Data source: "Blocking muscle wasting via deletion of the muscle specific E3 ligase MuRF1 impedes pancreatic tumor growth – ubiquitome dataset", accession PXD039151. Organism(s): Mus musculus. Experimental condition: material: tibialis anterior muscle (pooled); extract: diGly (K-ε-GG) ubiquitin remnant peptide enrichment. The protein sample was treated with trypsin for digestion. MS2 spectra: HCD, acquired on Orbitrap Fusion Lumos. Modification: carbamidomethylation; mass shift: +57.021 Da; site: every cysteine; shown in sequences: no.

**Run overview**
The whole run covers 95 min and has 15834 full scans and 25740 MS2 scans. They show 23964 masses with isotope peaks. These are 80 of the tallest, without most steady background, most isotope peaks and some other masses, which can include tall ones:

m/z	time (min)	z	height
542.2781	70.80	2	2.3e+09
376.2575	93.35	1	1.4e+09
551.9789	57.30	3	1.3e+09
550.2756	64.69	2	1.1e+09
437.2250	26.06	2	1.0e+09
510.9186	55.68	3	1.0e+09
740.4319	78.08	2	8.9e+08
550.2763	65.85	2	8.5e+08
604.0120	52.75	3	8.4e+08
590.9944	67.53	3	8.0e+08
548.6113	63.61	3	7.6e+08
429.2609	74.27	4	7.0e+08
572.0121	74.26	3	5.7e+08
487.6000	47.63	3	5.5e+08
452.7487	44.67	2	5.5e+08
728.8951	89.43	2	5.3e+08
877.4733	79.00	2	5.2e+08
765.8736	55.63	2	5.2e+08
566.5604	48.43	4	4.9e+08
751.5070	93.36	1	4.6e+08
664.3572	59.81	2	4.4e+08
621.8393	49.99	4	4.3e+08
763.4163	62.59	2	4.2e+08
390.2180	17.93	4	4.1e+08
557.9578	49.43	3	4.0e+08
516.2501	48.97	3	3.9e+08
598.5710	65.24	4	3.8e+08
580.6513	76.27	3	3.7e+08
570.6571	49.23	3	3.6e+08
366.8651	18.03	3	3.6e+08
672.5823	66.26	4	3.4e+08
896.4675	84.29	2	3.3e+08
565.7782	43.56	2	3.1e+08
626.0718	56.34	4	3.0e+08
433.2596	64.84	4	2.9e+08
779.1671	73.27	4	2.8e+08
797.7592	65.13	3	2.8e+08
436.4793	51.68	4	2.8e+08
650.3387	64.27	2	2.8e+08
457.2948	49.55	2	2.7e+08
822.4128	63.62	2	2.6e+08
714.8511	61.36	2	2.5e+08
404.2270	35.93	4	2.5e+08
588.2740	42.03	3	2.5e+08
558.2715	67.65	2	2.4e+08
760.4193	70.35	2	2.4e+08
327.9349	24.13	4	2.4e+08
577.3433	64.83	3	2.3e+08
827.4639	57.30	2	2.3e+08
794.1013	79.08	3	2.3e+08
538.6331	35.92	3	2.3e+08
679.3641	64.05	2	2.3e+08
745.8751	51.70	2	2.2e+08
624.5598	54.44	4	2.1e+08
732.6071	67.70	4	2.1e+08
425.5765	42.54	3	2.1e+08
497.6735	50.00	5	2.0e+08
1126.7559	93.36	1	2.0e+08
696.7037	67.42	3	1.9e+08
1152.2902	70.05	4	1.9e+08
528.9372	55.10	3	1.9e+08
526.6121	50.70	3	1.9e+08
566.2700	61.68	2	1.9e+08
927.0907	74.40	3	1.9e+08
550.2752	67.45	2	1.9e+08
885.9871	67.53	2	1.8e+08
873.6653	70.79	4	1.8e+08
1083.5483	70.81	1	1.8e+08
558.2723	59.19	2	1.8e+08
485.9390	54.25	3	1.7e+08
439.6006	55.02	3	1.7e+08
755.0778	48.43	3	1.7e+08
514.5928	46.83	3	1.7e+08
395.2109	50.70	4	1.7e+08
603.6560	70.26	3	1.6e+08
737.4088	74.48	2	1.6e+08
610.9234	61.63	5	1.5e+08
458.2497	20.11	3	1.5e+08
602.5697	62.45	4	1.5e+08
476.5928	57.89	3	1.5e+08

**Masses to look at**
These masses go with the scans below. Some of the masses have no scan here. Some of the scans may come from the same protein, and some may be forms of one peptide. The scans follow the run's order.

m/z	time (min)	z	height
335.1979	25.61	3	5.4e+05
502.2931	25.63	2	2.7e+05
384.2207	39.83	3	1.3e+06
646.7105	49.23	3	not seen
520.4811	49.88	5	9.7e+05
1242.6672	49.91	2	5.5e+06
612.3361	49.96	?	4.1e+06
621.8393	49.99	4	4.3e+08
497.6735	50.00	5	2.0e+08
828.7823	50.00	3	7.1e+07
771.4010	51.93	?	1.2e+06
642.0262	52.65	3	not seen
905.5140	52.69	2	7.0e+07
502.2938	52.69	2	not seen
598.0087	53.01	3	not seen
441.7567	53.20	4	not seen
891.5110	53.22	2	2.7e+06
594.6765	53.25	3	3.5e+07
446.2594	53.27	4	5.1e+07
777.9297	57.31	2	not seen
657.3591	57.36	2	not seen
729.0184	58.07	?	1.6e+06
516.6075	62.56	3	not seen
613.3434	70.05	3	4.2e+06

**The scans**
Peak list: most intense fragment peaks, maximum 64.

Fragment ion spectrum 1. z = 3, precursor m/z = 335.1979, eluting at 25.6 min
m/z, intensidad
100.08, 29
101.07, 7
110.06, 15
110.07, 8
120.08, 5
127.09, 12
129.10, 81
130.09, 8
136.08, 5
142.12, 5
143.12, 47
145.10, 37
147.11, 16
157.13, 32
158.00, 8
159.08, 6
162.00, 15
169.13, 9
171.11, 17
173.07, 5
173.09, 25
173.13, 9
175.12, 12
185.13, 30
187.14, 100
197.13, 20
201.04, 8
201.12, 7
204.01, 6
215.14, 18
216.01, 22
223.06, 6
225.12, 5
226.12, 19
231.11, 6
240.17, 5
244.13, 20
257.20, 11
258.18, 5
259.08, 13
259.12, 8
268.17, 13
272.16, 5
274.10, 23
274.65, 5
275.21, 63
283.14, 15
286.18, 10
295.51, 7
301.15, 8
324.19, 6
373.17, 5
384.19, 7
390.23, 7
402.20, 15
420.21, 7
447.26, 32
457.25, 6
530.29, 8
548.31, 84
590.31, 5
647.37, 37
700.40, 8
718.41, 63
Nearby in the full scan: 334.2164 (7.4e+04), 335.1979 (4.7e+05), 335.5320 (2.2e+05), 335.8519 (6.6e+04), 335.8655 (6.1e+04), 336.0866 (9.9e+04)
Interpreted peaks:
- y(1) +K, 147.11
- y(2) +K, 275.21
- y(3) +D, 390.23
- y(4) +G, 447.26
- y(5) +T, 548.31
- y(5)++, 274.65
- y(6) +V, 647.37
- y(6)++, 324.19
- y(7) +A, 718.41
- b(2) +AT, 173.09
- b(3) +I, 286.18
- y(1)-H2O, 129.10
- y(1)-NH3, 130.09
- y(2)-H2O, 257.20
- y(5)-H2O, 530.29
- y(7)-H2O, 700.40
- b(3)-H2O, 268.17
- a(2), 145.10
- a(3), 258.18
- AVT internal, 272.16
- TGD internal, 274.10
- GDK internal, 301.15
- VTGD internal, 373.17
- TGDK internal, 402.20
Sequence: ATIAVTGDKK [secure]
Source protein: Myosin-4 (Myh4, Q5SX39) (or a close relative)

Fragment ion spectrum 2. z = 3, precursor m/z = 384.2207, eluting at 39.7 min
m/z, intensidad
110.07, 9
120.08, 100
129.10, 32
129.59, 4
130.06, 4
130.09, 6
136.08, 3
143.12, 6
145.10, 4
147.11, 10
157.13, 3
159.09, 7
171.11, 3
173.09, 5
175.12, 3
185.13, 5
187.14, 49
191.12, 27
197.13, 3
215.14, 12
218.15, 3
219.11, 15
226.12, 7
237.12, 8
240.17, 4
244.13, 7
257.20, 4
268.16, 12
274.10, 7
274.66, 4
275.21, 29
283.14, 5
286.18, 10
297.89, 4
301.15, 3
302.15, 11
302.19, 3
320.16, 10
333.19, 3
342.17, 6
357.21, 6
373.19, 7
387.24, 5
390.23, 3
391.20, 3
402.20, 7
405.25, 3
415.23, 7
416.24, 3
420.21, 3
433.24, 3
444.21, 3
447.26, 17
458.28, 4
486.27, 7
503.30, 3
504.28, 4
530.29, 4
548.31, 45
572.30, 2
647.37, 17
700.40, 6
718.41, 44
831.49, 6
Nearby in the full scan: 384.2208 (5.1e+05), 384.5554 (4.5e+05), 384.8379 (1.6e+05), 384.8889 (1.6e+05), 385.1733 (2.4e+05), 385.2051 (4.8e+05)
Against scan 1, this peptide measures about 147.07 Da heavier. The peaks in common include that scan's y(1), y(2), y(3), y(4), y(5), y(5)++, y(6) and y(7). Shifted by that mass: that scan's b(2) to 320.16 (b(3) here), b(3) to 433.24 (b(4) here).
Interpreted peaks:
- y(1) +K, 147.11
- y(2) +K, 275.21
- y(3) +D, 390.23
- y(4) +G, 447.26
- y(5) +T, 548.31
- y(5)++, 274.66
- y(6) +V, 647.37
- y(7) +A, 718.41
- y(8) +I, 831.49
- b(2) +FA, 219.11
- b(3) +T, 320.16
- b(4) +I, 433.24
- b(5) +A, 504.28
- y(1)-H2O, 129.10
- y(1)-NH3, 130.09
- y(2)-H2O, 257.20
- y(2)-NH3++, 129.59
- y(5)-H2O, 530.29
- y(7)-H2O, 700.40
- b(3)-H2O, 302.15
- b(4)-H2O, 415.23
- b(5)-H2O, 486.27
- a(2), 191.12
- a(4), 405.25
- AV-CO internal, 143.12
- AT-CO internal, 145.10
- IA-CO internal, 157.13
- AV internal, 171.11
- AT internal, 173.09
- IA internal, 185.13
- TI-CO internal, 187.14
- TI-H2O internal, 197.13
- TI internal, 215.14
- DK internal, 244.13
- ATI-H2O internal, 268.16
- TGD internal, 274.10
- ATI internal, 286.18
- GDK internal, 301.15
- ATIA internal, 357.21
- TGDK internal, 402.20
- immonium F, 120.08
Sequence: FATIAVTGDKK [secure]
Source protein: Myosin-4 (Myh4, Q5SX39) (or a close relative)

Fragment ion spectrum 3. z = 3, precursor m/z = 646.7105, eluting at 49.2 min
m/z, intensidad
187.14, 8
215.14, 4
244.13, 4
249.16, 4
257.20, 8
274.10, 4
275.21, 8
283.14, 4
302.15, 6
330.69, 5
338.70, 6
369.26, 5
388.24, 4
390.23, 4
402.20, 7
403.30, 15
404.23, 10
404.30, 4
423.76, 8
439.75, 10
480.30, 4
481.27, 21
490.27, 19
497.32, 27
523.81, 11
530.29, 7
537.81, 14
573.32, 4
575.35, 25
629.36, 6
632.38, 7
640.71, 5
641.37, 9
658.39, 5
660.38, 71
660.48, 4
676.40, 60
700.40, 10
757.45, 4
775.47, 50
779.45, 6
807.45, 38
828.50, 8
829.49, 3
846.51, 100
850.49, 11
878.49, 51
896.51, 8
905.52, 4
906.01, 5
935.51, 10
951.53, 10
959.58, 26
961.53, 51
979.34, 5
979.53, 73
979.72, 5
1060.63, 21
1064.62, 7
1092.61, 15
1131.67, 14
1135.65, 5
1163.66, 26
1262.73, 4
Interpreted peaks:
- y(2) +KK, 275.21
- y(3) +K, 403.30
- y(5) +GD, 575.35
- y(6) +T, 676.40
- y(6)++, 338.70
- y(7) +V, 775.47
- y(7)++, 388.24
- y(8) +A, 846.51
- y(8)++, 423.76
- y(9) +I, 959.58
- y(9)++, 480.30
- y(10) +T, 1060.63
- y(11) +A, 1131.67
- b(3) +RVI, 369.26
- b(4) +Q, 497.32
- b(4)++, 249.16
- b(5) +Y, 660.38
- b(5)++, 330.69
- b(6) +F, 807.45
- b(6)++, 404.23
- b(7) +A, 878.49
- b(7)++, 439.75
- b(8) +T, 979.53
- b(8)++, 490.27
- b(9) +I, 1092.61
- b(10) +A, 1163.66
- b(11) +V, 1262.73
- b(16)++, 896.51
- y(2)-H2O, 257.20
- y(6)-H2O, 658.39
- y(7)-H2O, 757.45
- y(8)-H2O, 828.50
- y(8)-NH3, 829.49
- b(8)-H2O, 961.53
- b(8)-H2O++, 481.27
- b(9)-H2O++, 537.81
- b(10)-H2O++, 573.32
- a(5), 632.38
- a(6), 779.45
- a(7), 850.49
- a(9), 1064.62
- a(10), 1135.65
- p-H2O+++, 640.71
- TI-CO internal, 187.14
- TI internal, 215.14
- DK internal, 244.13
- TGD internal, 274.10
- TGDK internal, 402.20
Sequence: RVIQYFATIAVTGDKKK [secure]
Source protein: Myosin-4 (Myh4, Q5SX39) (or a close relative)

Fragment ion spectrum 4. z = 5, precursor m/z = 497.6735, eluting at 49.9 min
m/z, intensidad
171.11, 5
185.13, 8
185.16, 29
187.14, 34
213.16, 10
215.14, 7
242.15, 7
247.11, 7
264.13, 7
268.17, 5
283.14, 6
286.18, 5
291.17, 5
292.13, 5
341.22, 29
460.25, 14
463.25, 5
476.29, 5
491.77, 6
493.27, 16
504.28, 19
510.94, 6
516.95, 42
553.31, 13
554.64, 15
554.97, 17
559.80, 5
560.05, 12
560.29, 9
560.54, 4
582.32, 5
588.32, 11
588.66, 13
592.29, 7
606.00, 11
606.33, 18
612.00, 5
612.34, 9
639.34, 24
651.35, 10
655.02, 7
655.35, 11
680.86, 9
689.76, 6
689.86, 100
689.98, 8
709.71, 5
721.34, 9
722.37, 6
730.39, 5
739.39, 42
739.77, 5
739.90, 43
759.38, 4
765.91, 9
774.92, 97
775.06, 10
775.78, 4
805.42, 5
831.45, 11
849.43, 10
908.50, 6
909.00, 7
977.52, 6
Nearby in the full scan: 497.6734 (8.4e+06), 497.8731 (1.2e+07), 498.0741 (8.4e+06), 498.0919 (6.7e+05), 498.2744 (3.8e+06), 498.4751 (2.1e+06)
Interpreted peaks:
- y(3) +SGK, 291.17
- y(5) +AT, 463.25
- y(6) +E, 592.29
- y(7) +E, 721.34
- y(8) +K, 849.43
- y(9) +K, 977.52
- y(10)++ +K, 553.31
- y(12)++ +GD, 639.34
- y(13)++ +T, 689.86
- y(13)+++, 460.25
- y(14)++ +V, 739.39
- y(14)+++, 493.27
- y(15)++ +A, 774.92
- y(15)+++, 516.95
- y(16)++ +I, 831.45
- y(16)+++, 554.64
- y(17)+++ +T, 588.32
- y(18)+++ +A, 612.00
- b(2) +VI, 213.16
- b(3) +Q, 341.22
- b(4) +Y, 504.28
- b(5) +F, 651.35
- y(13)-H2O++, 680.86
- y(14)-H2O++, 730.39
- y(15)-H2O++, 765.91
- y(18)-H2O++, 908.50
- y(18)-NH3++, 909.00
- b(7)-H2O, 805.42
- a(2), 185.16
- a(4), 476.29
- AV internal, 171.11
- IA internal, 185.13
- TI-CO internal, 187.14
- TI internal, 215.14
- IQ internal, 242.15
- QY-CO internal, 264.13
- ATI-H2O internal, 268.17
- ATI internal, 286.18
- QY internal, 292.13
- y(16)+++ iso1, 554.97
- y(17)+++ iso1, 588.66
- y(18)+++ iso1, 612.34
- y(14)++ iso1, 739.90
Sequence: VIQYFATIAVTGDKKKEEATSGK [secure]
Source protein: Myosin-4 (Myh4, Q5SX39) (or a close relative)

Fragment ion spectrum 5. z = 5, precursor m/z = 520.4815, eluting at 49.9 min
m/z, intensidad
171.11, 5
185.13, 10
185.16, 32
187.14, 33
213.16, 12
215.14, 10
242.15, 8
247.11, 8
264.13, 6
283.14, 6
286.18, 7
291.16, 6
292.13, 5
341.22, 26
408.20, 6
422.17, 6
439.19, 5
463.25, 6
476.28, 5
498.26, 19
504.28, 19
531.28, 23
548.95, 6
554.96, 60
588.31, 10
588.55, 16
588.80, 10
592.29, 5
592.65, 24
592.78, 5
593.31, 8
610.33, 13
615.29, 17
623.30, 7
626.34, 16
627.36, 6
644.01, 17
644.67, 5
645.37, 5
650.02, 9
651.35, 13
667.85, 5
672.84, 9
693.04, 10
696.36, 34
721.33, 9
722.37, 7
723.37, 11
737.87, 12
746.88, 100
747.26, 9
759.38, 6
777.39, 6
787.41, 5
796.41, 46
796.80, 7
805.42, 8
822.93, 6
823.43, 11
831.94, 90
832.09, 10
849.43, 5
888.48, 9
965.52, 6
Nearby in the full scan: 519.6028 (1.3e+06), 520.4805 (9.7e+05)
Against scan 4, this peptide measures about 114.04 Da heavier. The peaks in common include scan 4's b(3), b(4), b(5), y(3), y(5), y(6), y(7) and y(8). Shifted by that mass, divided by the ion's charge: that scan's y(10)++ to 610.33, y(12)++ to 696.36, y(13)++ to 746.88, y(13)+++ to 498.26, y(14)++ to 796.41.
Interpreted peaks:
- y(3) +SGK, 291.16
- y(5) +AT, 463.25
- y(6) +E, 592.29
- y(7) +E, 721.33
- y(8) +K, 849.43
- y(10)++ +K[GG]K, 610.33
- y(11)++ +D, 667.85
- y(12)++ +G, 696.36
- y(13)++ +T, 746.88
- y(13)+++, 498.26
- y(14)++ +V, 796.41
- y(14)+++, 531.28
- y(15)++ +A, 831.94
- y(15)+++, 554.96
- y(16)++ +I, 888.48
- y(16)+++, 592.65
- y(17)+++ +T, 626.34
- y(18)+++ +A, 650.02
- b(2) +VI, 213.16
- b(3) +Q, 341.22
- b(4) +Y, 504.28
- b(5) +F, 651.35
- b(7) +AT, 823.43
- y(13)-H2O++, 737.87
- y(14)-H2O++, 787.41
- y(15)-H2O++, 822.93
- y(18)-H2O++, 965.52
- b(7)-H2O, 805.42
- a(2), 185.16
- a(4), 476.28
- AV internal, 171.11
- IA internal, 185.13
- TI-CO internal, 187.14
- TI internal, 215.14
- IQ internal, 242.15
- QY-CO internal, 264.13
- ATI internal, 286.18
- QY internal, 292.13
- QYF internal, 439.19
Sequence: VIQYFATIAVTGDK[GG]KKEEATSGK [uncertain] / VIQYFATIAVTGDKK[GG]KEEATSGK [outside chance]
Source protein: Myosin-4 (Myh4, Q5SX39) (or a close relative)

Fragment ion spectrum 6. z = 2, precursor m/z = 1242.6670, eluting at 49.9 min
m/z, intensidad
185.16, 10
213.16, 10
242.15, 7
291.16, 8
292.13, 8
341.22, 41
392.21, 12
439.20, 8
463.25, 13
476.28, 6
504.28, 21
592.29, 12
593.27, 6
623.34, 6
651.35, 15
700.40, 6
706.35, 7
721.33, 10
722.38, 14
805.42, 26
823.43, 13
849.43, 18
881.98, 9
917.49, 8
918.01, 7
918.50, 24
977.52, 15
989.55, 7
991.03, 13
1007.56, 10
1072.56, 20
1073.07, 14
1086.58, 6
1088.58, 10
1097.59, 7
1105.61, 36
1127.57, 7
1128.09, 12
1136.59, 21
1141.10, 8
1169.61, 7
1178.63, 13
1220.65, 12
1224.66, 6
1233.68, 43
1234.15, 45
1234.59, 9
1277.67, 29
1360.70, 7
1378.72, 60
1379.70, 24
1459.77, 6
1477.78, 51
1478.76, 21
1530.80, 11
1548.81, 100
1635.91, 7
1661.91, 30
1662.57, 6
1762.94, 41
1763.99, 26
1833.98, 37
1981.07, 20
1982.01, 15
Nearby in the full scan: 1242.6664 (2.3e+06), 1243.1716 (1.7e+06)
The same neutral mass as scan 4, at another charge and at about the same time. Recurring here: that scan's b(4), b(5), y(3), y(5), y(6), y(7), y(8) and y(9).
Interpreted peaks:
- y(3) +SGK, 291.16
- y(4) +T, 392.21
- y(5) +A, 463.25
- y(6) +E, 592.29
- y(7) +E, 721.33
- y(8) +K, 849.43
- y(9) +K, 977.52
- y(10) +K, 1105.61
- y(11) +D, 1220.65
- y(12) +G, 1277.67
- y(13) +T, 1378.72
- y(14) +V, 1477.78
- y(15) +A, 1548.81
- y(16) +I, 1661.91
- y(17) +T, 1762.94
- y(17)++, 881.98
- y(18) +A, 1833.98
- y(18)++, 917.49
- y(19) +F, 1981.07
- y(19)++, 991.03
- y(20)++ +Y, 1072.56
- y(21)++ +Q, 1136.59
- b(2) +VI, 213.16
- b(3) +Q, 341.22
- b(4) +Y, 504.28
- b(5) +F, 651.35
- b(6) +A, 722.38
- b(7) +T, 823.43
- b(9) +IA, 1007.56
- b(13), 1379.70
- b(15) +KK, 1635.91
- b(16) +K, 1763.99
- b(20)++, 1097.59
- b(21)++ +S, 1141.10
- b(22)++ +G, 1169.61
- y(10)-NH3, 1088.58
- y(13)-H2O, 1360.70
- y(14)-H2O, 1459.77
- y(15)-H2O, 1530.80
- y(21)-H2O++, 1127.57
- y(21)-NH3++, 1128.09
- b(7)-H2O, 805.42
- b(8)-H2O, 918.50
- b(9)-H2O, 989.55
- a(2), 185.16
- a(4), 476.28
- p-H2O++, 1233.68
- p-NH3++, 1234.15
- IQ internal, 242.15
- QY internal, 292.13
- QYF internal, 439.20
Sequence: VIQYFATIAVTGDKKKEEATSGK [secure]
Source protein: Myosin-4 (Myh4, Q5SX39) (or a close relative)

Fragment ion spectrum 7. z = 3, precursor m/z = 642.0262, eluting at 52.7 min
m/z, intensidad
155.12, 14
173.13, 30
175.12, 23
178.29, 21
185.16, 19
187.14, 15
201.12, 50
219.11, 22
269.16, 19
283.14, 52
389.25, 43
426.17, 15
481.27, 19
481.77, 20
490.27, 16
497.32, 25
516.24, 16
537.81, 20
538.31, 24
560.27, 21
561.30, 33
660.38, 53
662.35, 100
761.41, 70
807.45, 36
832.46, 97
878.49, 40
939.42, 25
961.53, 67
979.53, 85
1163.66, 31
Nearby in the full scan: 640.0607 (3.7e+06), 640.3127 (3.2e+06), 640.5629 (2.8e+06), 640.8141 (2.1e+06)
Against scan 3, this peptide measures about 14.05 Da lighter. Recurring here: that scan's b(4), b(5), b(6), b(7), b(8), b(8)++ and b(10). Shifted by that mass: scan 3's y(3) to 389.25 (y(2) here), y(5) to 561.30 (y(4) here), y(6) to 662.35 (y(5) here), y(7) to 761.41 (y(6) here), y(8) to 832.46 (y(7) here).
Interpreted peaks:
- y(2) +K[GG]K, 389.25
- y(4) +GD, 561.30
- y(5) +T, 662.35
- y(6) +V, 761.41
- y(7) +A, 832.46
- b(4), 497.32
- b(5) +Y, 660.38
- b(6) +F, 807.45
- b(7) +A, 878.49
- b(8) +T, 979.53
- b(8)++, 490.27
- b(10) +IA, 1163.66
- b(8)-H2O, 961.53
- b(8)-H2O++, 481.27
- b(9)-H2O++, 537.81
- b(9)-NH3++, 538.31
- VT-CO internal, 173.13
- VT internal, 201.12
- FA internal, 219.11
- TGDK[GG] internal, 516.24
- b(8)-H2O++ iso1, 481.77
Sequence: RVIQYFATIAVTGDK[GG]K [probable]
Source protein: Myosin-4 (Myh4, Q5SX39) (or a close relative)

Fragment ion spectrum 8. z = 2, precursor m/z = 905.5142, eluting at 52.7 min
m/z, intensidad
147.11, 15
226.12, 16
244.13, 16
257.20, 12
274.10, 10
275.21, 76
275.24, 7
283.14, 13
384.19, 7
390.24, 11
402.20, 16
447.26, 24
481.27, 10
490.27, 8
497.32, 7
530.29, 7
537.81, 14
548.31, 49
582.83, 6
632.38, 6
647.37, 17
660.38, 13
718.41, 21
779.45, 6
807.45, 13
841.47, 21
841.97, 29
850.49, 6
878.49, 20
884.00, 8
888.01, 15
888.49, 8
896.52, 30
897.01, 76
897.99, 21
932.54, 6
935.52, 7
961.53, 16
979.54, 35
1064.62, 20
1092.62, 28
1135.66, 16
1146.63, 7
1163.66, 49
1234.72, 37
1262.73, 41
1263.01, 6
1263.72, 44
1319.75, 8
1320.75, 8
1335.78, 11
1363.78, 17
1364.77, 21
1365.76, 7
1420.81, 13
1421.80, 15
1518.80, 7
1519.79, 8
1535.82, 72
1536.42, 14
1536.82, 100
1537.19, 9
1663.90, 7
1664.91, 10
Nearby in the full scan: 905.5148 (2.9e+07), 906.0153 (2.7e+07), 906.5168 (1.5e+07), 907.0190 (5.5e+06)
Against scan 7, the neutral mass is about 114.04 Da lighter. Shared peaks include that scan's b(4), b(5), b(6), b(7), b(8), b(8)++ and b(10). Moved by the same mass: scan 7's y(2) to 275.21, y(4) to 447.26, y(5) to 548.31, y(6) to 647.37, y(7) to 718.41.
Interpreted peaks:
- y(1) +K, 147.11
- y(2) +K, 275.21
- y(3) +D, 390.24
- y(4) +G, 447.26
- y(5) +T, 548.31
- y(6) +V, 647.37
- y(7) +A, 718.41
- y(9) +TI, 932.54
- b(4), 497.32
- b(5) +Y, 660.38
- b(6) +F, 807.45
- b(7) +A, 878.49
- b(8) +T, 979.54
- b(8)++, 490.27
- b(9) +I, 1092.62
- b(10) +A, 1163.66
- b(11) +V, 1262.73
- b(12) +T, 1363.78
- b(13) +G, 1420.81
- b(14) +D, 1535.82
- b(15) +K, 1663.90
- y(2)-H2O, 257.20
- y(5)-H2O, 530.29
- y(14)-H2O, 1536.82
- b(8)-H2O, 961.53
- b(8)-H2O++, 481.27
- b(9)-H2O++, 537.81
- b(10)-NH3, 1146.63
- b(14)-NH3, 1518.80
- a(6), 779.45
- a(7), 850.49
- a(9), 1064.62
- a(10), 1135.66
- a(11), 1234.72
- a(12), 1335.78
- p-H2O++, 896.52
- p-NH3++, 897.01
- DK internal, 244.13
- TGD internal, 274.10
- TGDK internal, 402.20
- b(11) iso1, 1263.72
- b(12) iso1, 1364.77
- b(13) iso1, 1421.80
- b(15) iso1, 1664.91
Sequence: RVIQYFATIAVTGDKK [secure]
Source protein: Myosin-4 (Myh4, Q5SX39) (or a close relative)

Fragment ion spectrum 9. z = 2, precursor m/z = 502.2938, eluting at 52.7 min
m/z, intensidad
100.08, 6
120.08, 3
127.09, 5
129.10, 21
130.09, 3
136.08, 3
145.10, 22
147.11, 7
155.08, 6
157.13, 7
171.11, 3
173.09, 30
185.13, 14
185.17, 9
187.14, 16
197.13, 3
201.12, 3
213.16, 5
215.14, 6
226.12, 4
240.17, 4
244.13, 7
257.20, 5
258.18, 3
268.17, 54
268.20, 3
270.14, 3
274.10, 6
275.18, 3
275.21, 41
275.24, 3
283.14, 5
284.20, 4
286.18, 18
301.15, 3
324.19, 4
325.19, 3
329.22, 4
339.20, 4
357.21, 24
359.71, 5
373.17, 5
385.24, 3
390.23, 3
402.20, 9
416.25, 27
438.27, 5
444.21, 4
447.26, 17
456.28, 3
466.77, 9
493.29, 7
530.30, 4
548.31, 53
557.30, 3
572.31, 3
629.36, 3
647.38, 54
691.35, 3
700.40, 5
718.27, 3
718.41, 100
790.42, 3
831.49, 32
Same neutral mass as scan 1, in a different charge state, but 27 min later. Shared peaks include scan 1's y(1), y(2), y(3), y(4), y(5), y(6), y(6)++ and y(7).
Interpreted peaks:
- y(1) +K, 147.11
- y(2) +K, 275.21
- y(3) +D, 390.23
- y(4) +G, 447.26
- y(5) +T, 548.31
- y(6) +V, 647.38
- y(6)++, 324.19
- y(7) +A, 718.41
- y(7)++, 359.71
- y(8) +I, 831.49
- y(8)++, 416.25
- y(9)++ +T, 466.77
- b(2) +AT, 173.09
- b(3) +I, 286.18
- b(4) +A, 357.21
- b(5) +V, 456.28
- y(1)-H2O, 129.10
- y(1)-NH3, 130.09
- y(2)-H2O, 257.20
- y(5)-H2O, 530.30
- y(6)-H2O, 629.36
- y(7)-H2O, 700.40
- b(2)-H2O, 155.08
- b(3)-H2O, 268.17
- b(4)-H2O, 339.20
- b(5)-H2O, 438.27
- a(2), 145.10
- a(3), 258.18
- a(4), 329.22
- p-H2O++, 493.29
- IA-CO internal, 157.13
- AV internal, 171.11
- IA internal, 185.13
- TI-CO internal, 187.14
- TI-H2O internal, 197.13
- VT internal, 201.12
- TI internal, 215.14
- DK internal, 244.13
- TGD internal, 274.10
- IAV internal, 284.20
- GDK internal, 301.15
- VTGD internal, 373.17
- TIAV internal, 385.24
- TGDK internal, 402.20
Sequence: ATIAVTGDKK [secure]
Source protein: Myosin-4 (Myh4, Q5SX39) (or a close relative)

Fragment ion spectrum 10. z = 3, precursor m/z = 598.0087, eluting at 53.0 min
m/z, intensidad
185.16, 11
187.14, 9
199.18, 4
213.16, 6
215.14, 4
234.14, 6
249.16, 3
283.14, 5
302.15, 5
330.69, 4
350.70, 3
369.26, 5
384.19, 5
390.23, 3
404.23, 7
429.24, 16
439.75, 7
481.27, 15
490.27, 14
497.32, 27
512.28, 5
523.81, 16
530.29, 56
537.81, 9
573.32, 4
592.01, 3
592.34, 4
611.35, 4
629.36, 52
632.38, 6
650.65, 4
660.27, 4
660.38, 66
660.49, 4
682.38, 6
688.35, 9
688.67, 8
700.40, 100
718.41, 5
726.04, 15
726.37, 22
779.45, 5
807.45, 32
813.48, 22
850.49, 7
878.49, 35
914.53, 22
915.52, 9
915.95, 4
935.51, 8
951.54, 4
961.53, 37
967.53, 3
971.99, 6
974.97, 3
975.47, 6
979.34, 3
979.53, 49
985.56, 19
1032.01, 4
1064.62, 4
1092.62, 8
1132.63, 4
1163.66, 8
Relative to scan 8, this peptide measures about 18.01 Da lighter. Recurring here: scan 8's b(4), b(5), b(6), b(7), b(8), b(8)++, b(9) and b(10). Shifted by that mass: that scan's y(4) to 429.24, y(5) to 530.29, y(6) to 629.36, y(7) to 700.40, y(9) to 914.53.
Interpreted peaks:
- y(4), 429.24
- y(5) +T, 530.29
- y(6) +V, 629.36
- y(7) +A, 700.40
- y(7)++, 350.70
- y(8) +I, 813.48
- y(9) +T, 914.53
- y(10) +A, 985.56
- y(11) +F, 1132.63
- b(3) +RVI, 369.26
- b(4) +Q, 497.32
- b(4)++, 249.16
- b(5) +Y, 660.38
- b(5)++, 330.69
- b(6) +F, 807.45
- b(6)++, 404.23
- b(7) +A, 878.49
- b(7)++, 439.75
- b(8) +T, 979.53
- b(8)++, 490.27
- b(9) +I, 1092.62
- b(10) +A, 1163.66
- b(12)++ +VT, 682.38
- y(5)-H2O, 512.28
- y(6)-H2O, 611.35
- b(8)-H2O, 961.53
- b(8)-H2O++, 481.27
- b(9)-H2O++, 537.81
- b(10)-H2O++, 573.32
- a(5), 632.38
- a(6), 779.45
- a(7), 850.49
- a(8), 951.54
- a(9), 1064.62
- p-H2O+++, 592.01
- VI-CO internal, 185.16
- TI-CO internal, 187.14
- VI internal, 213.16
- TI internal, 215.14
- GD[Dehydrated]K internal, 283.14
- TGD[Dehydrated]K internal, 384.19
- p-H2O+++ iso1, 592.34
Sequence: RVIQYFATIAVTGD[Dehydrated]KK [uncertain] / RVIQYFATIAVT[Dehydrated]GDKK [outside chance]
Source protein: Myosin-4 (Myh4, Q5SX39) (or a close relative), if the peptide is right

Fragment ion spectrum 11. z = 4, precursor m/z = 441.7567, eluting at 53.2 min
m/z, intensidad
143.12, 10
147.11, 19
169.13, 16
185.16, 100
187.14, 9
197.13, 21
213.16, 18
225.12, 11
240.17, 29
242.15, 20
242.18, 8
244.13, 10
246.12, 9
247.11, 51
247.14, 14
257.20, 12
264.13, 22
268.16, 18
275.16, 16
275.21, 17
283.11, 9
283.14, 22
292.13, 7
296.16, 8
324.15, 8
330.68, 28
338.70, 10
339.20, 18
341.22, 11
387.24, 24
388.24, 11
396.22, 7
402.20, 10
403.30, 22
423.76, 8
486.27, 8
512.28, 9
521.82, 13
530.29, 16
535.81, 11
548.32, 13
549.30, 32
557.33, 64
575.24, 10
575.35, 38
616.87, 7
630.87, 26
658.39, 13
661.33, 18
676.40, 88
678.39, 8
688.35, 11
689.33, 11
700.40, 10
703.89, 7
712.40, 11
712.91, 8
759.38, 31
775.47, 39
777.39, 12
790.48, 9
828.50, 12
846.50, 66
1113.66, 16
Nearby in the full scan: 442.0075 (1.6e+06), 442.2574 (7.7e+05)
Against scan 3, the neutral mass is about 174.11 Da lighter. Shared peaks include that scan's y(3), y(5), y(6), y(6)++, y(7), y(7)++, y(8) and y(8)++.
Interpreted peaks:
- y(1) +K, 147.11
- y(2) +K, 275.21
- y(3) +K, 403.30
- y(5) +GD, 575.35
- y(6) +T, 676.40
- y(6)++, 338.70
- y(7) +V, 775.47
- y(7)++, 388.24
- y(8) +A, 846.50
- y(8)++, 423.76
- y(10)++ +T[Dehydrated]I, 521.82
- y(11) +A, 1113.66
- y(11)++, 557.33
- y(12)++ +F, 630.87
- y(13)++ +Y, 712.40
- b(2) +VI, 213.16
- b(3) +Q, 341.22
- y(2)-H2O, 257.20
- y(6)-H2O, 658.39
- y(8)-H2O, 828.50
- y(13)-NH3++, 703.89
- b(4)-H2O, 486.27
- a(2), 185.16
- T[Dehydrated]I-CO internal, 169.13
- T[Dehydrated]I internal, 197.13
- IQ internal, 242.15
- DK internal, 244.13
- QY-CO internal, 264.13
- AT[Dehydrated]I internal, 268.16
- QY internal, 292.13
- AT[Dehydrated]IA internal, 339.20
- TGDK internal, 402.20
Sequence: VIQYFAT[Dehydrated]IAVTGDKKK [probable]
Source protein: Myosin-4 (Myh4, Q5SX39) (or a close relative)

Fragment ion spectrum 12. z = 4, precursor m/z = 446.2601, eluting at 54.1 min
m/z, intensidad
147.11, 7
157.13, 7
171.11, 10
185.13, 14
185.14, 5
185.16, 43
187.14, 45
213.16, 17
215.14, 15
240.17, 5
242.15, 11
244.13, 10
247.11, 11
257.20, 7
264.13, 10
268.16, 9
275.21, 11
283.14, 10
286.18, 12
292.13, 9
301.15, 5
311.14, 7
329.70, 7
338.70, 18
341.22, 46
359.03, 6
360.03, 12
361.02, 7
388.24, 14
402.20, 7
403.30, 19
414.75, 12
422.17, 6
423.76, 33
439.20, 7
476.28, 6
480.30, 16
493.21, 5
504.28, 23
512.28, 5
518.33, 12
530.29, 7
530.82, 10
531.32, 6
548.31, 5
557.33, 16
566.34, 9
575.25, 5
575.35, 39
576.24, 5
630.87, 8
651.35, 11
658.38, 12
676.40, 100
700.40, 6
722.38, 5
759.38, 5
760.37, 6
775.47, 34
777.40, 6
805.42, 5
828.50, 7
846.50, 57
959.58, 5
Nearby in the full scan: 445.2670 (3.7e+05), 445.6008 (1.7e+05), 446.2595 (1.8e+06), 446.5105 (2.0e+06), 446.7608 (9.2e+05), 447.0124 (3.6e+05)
Relative to scan 11, the neutral mass is about 18.01 Da heavier. The peaks in common include that scan's y(3), y(5), y(6), y(6)++, y(7), y(7)++, y(8) and y(8)++. Moved by the same mass, divided by the ion's charge: that scan's y(10)++ to 530.82, y(11)++ to 566.34.
Interpreted peaks:
- y(1) +K, 147.11
- y(2) +K, 275.21
- y(3) +K, 403.30
- y(4) +D, 518.33
- y(5) +G, 575.35
- y(6) +T, 676.40
- y(6)++, 338.70
- y(7) +V, 775.47
- y(7)++, 388.24
- y(8) +A, 846.50
- y(8)++, 423.76
- y(9) +I, 959.58
- y(9)++, 480.30
- y(10)++ +T, 530.82
- y(11)++ +A, 566.34
- b(2) +VI, 213.16
- b(3) +Q, 341.22
- b(4) +Y, 504.28
- b(5) +F, 651.35
- b(6) +A, 722.38
- y(2)-H2O, 257.20
- y(5)-H2O, 557.33
- y(6)-H2O, 658.38
- y(6)-H2O++, 329.70
- y(8)-H2O, 828.50
- y(8)-H2O++, 414.75
- y(12)-H2O++, 630.87
- b(7)-H2O, 805.42
- a(2), 185.16
- a(4), 476.28
- IA-CO internal, 157.13
- AV internal, 171.11
- IA internal, 185.13
- TI-CO internal, 187.14
- TI internal, 215.14
- IQ internal, 242.15
- DK internal, 244.13
- QY-CO internal, 264.13
- ATI-H2O internal, 268.16
- YF-CO internal, 283.14
- ATI internal, 286.18
- QY internal, 292.13
- GDK internal, 301.15
- YF internal, 311.14
- TGDK internal, 402.20
- QYF internal, 439.20
Sequence: VIQYFATIAVTGDKKK [secure]
Source protein: Myosin-4 (Myh4, Q5SX39) (or a close relative)

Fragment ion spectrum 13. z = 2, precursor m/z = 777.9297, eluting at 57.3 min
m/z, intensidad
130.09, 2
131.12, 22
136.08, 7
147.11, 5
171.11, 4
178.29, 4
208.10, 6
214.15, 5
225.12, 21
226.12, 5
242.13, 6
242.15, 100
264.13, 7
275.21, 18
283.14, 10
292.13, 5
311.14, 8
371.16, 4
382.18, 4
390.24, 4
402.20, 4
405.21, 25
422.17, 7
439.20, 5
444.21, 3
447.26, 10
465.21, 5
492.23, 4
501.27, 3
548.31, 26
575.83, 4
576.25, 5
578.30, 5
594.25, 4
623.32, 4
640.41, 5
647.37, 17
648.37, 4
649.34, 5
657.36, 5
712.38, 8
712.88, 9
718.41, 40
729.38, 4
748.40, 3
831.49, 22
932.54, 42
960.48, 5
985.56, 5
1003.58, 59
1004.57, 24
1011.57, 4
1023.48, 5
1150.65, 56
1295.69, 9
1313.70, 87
Against scan 12, this peptide measures about 227.17 Da lighter. Shared peaks include scan 12's y(1) and y(2). Moved by the same mass: scan 12's y(7) to 548.31 (y(5) here).
Interpreted peaks:
- y(1) +K, 147.11
- y(2) +K, 275.21
- y(3) +D, 390.24
- y(4) +G, 447.26
- y(5) +T, 548.31
- y(6) +V, 647.37
- y(7) +A, 718.41
- y(8) +I, 831.49
- y(9) +T, 932.54
- y(10) +A, 1003.58
- y(11) +F, 1150.65
- y(11)++, 575.83
- y(12) +Y, 1313.70
- y(12)++, 657.36
- b(2) +IQ, 242.15
- b(3) +Y, 405.21
- b(5) +FA, 623.32
- y(1)-NH3, 130.09
- y(10)-H2O, 985.56
- y(12)-H2O, 1295.69
- y(13)-H2O++, 712.38
- y(13)-NH3++, 712.88
- b(2)-NH3, 225.12
- a(2), 214.15
- AV internal, 171.11
- QY-CO internal, 264.13
- YF-CO internal, 283.14
- QY internal, 292.13
- YF internal, 311.14
- YFA internal, 382.18
- TGDK internal, 402.20
- QYF internal, 439.20
- immonium Y, 136.08
Sequence: IQYFATIAVTGDKK [secure]
Source protein: Myosin-4 (Myh4, Q5SX39) (or a close relative)

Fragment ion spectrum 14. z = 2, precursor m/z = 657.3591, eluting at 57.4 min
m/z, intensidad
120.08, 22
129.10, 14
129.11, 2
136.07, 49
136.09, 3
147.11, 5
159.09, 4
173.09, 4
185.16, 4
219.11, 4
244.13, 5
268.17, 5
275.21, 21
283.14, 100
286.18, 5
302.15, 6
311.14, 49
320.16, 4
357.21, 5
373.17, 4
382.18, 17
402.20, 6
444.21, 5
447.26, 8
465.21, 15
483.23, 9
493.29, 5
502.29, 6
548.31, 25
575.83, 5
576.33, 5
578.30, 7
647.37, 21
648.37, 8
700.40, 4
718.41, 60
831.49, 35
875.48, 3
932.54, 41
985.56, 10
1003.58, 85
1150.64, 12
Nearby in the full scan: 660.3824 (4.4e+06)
Against scan 2, the neutral mass is about 163.06 Da heavier. Recurring here: scan 2's y(1), y(2), y(4), y(5), y(6), y(7) and y(8). Shifted by that mass: that scan's b(2) to 382.18 (b(3) here), b(3) to 483.23 (b(4) here).
Interpreted peaks:
- y(1) +K, 147.11
- y(2) +K, 275.21
- y(4) +GD, 447.26
- y(5) +T, 548.31
- y(6) +V, 647.37
- y(7) +A, 718.41
- y(8) +I, 831.49
- y(9) +T, 932.54
- y(10) +A, 1003.58
- y(10)++, 502.29
- y(11) +F, 1150.64
- y(11)++, 575.83
- b(2) +YF, 311.14
- b(3) +A, 382.18
- b(4) +T, 483.23
- y(1)-H2O, 129.10
- y(7)-H2O, 700.40
- y(10)-H2O, 985.56
- y(10)-H2O++, 493.29
- b(4)-H2O, 465.21
- b(5)-H2O, 578.30
- a(2), 283.14
- AT internal, 173.09
- FA internal, 219.11
- DK internal, 244.13
- ATI-H2O internal, 268.17
- ATI internal, 286.18
- FAT-H2O internal, 302.15
- FAT internal, 320.16
- ATIA internal, 357.21
- VTGD internal, 373.17
- TGDK internal, 402.20
- immonium F, 120.08
- immonium Y, 136.07
- y(11)++ iso1, 576.33
Sequence: YFATIAVTGDKK [secure]
Source protein: Myosin-4 (Myh4, Q5SX39) (or a close relative)

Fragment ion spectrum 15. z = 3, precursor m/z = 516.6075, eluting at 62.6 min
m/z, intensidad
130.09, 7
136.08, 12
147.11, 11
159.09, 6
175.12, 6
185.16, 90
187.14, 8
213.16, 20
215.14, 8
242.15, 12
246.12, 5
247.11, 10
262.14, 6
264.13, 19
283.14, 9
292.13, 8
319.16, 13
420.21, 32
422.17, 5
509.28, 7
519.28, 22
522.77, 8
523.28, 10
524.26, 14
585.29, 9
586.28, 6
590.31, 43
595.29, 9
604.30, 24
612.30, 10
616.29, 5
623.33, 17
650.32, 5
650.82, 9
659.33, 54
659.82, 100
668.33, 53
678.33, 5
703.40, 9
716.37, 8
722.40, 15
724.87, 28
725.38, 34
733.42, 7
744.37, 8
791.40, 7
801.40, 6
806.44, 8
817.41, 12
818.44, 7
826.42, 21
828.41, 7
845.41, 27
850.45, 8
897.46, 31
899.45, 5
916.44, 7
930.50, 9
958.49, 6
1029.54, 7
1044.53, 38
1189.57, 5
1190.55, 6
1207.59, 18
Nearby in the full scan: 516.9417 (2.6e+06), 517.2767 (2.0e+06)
Interpreted peaks: none
Sequence: no peptide assigned

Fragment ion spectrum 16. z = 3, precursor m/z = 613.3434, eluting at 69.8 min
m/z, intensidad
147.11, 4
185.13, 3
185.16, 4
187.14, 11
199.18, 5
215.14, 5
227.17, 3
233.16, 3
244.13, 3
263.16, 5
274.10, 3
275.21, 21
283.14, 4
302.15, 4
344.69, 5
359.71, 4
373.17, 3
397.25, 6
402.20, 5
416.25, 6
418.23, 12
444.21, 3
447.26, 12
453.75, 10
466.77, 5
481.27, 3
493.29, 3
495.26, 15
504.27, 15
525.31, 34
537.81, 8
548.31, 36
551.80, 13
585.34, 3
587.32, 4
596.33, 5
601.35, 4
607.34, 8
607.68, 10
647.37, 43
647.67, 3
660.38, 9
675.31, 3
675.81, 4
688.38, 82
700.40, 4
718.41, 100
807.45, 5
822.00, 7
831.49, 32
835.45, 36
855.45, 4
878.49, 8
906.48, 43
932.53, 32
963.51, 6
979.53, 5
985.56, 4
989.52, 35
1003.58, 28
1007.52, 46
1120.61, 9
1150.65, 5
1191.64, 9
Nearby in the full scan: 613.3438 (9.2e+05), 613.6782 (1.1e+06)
Against scan 8, the neutral mass is about 27.99 Da heavier. Recurring here: scan 8's y(1), y(2), y(4), y(5), y(6), y(7) and y(9). Moved by the same mass: scan 8's b(4) to 525.31, b(5) to 688.38, b(6) to 835.45, b(7) to 906.48, b(8) to 1007.52.
Interpreted peaks:
- y(1) +K, 147.11
- y(2) +K, 275.21
- y(4) +GD, 447.26
- y(5) +T, 548.31
- y(6) +V, 647.37
- y(7) +A, 718.41
- y(7)++, 359.71
- y(8) +I, 831.49
- y(8)++, 416.25
- y(9) +T, 932.53
- y(9)++, 466.77
- y(10) +A, 1003.58
- y(11) +F, 1150.65
- b(3) +[Formyl]-RVI, 397.25
- b(4) +Q, 525.31
- b(4)++, 263.16
- b(5) +Y, 688.38
- b(5)++, 344.69
- b(6) +F, 835.45
- b(6)++, 418.23
- b(7) +A, 906.48
- b(7)++, 453.75
- b(8) +T, 1007.52
- b(8)++, 504.27
- b(9) +I, 1120.61
- b(10) +A, 1191.64
- b(10)++, 596.33
- y(7)-H2O, 700.40
- y(10)-H2O, 985.56
- y(10)-H2O++, 493.29
- b(8)-H2O, 989.52
- b(8)-H2O++, 495.26
- b(9)-H2O++, 551.80
- b(10)-H2O++, 587.32
- a(5), 660.38
- a(6), 807.45
- a(7), 878.49
- a(8), 979.53
- p-H2O+++, 607.34
- p-NH3+++, 607.68
- IA internal, 185.13
- TI-CO internal, 187.14
- TI internal, 215.14
- DK internal, 244.13
- TGD internal, 274.10
- VTGD internal, 373.17
- TGDK internal, 402.20
Sequence: [Formyl]-RVIQYFATIAVTGDKK [favoured]
Source protein: Myosin-4 (Myh4, Q5SX39) (or a close relative), if the peptide is right

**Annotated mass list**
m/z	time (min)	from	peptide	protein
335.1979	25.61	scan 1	ATIAVTGDKK	Myh4 (or a close relative)
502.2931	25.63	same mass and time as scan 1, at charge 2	ATIAVTGDKK	Myh4 (or a close relative)
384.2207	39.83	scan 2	FATIAVTGDKK	Myh4 (or a close relative)
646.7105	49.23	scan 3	RVIQYFATIAVTGDKKK	Myh4 (or a close relative)
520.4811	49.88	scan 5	VIQYFATIAVTGDK[GG]KKEEATSGK (site uncertain)	Myh4 (or a close relative)
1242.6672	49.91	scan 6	VIQYFATIAVTGDKKKEEATSGK	Myh4 (or a close relative)
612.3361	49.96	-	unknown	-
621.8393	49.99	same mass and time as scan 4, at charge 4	VIQYFATIAVTGDKKKEEATSGK	Myh4 (or a close relative)
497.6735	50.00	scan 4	VIQYFATIAVTGDKKKEEATSGK	Myh4 (or a close relative)
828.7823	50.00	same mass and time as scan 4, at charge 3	VIQYFATIAVTGDKKKEEATSGK	Myh4 (or a close relative)
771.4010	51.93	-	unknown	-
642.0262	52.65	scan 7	RVIQYFATIAVTGDK[GG]K	Myh4 (or a close relative)
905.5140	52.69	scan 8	RVIQYFATIAVTGDKK	Myh4 (or a close relative)
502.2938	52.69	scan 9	ATIAVTGDKK	Myh4 (or a close relative)
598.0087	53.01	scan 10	RVIQYFATIAVTGD[Dehydrated]KK (uncertain)	Myh4 (or a close relative), if the peptide is right
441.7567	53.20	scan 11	VIQYFAT[Dehydrated]IAVTGDKKK	Myh4 (or a close relative)
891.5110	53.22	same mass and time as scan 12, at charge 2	VIQYFATIAVTGDKKK	Myh4 (or a close relative)
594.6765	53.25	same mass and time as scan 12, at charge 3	VIQYFATIAVTGDKKK	Myh4 (or a close relative)
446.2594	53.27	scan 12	VIQYFATIAVTGDKKK	Myh4 (or a close relative)
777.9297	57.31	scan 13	IQYFATIAVTGDKK	Myh4 (or a close relative)
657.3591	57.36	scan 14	YFATIAVTGDKK	Myh4 (or a close relative)
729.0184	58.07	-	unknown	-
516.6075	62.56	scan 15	unknown	-
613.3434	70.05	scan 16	[Formyl]-RVIQYFATIAVTGDKK (uncertain)	Myh4 (or a close relative), if the peptide is right

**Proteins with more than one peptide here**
- Scans 1, 2, 3, 4, 5, 6, 7, 8, 9, 11, 12, 13 and 14: 8 peptides of Myosin-4 (Myh4, Q5SX39). These scans cover residues 191-214 of its 1939 residues. Each could also come from a close relative. Scans 10 and 16 may belong here too.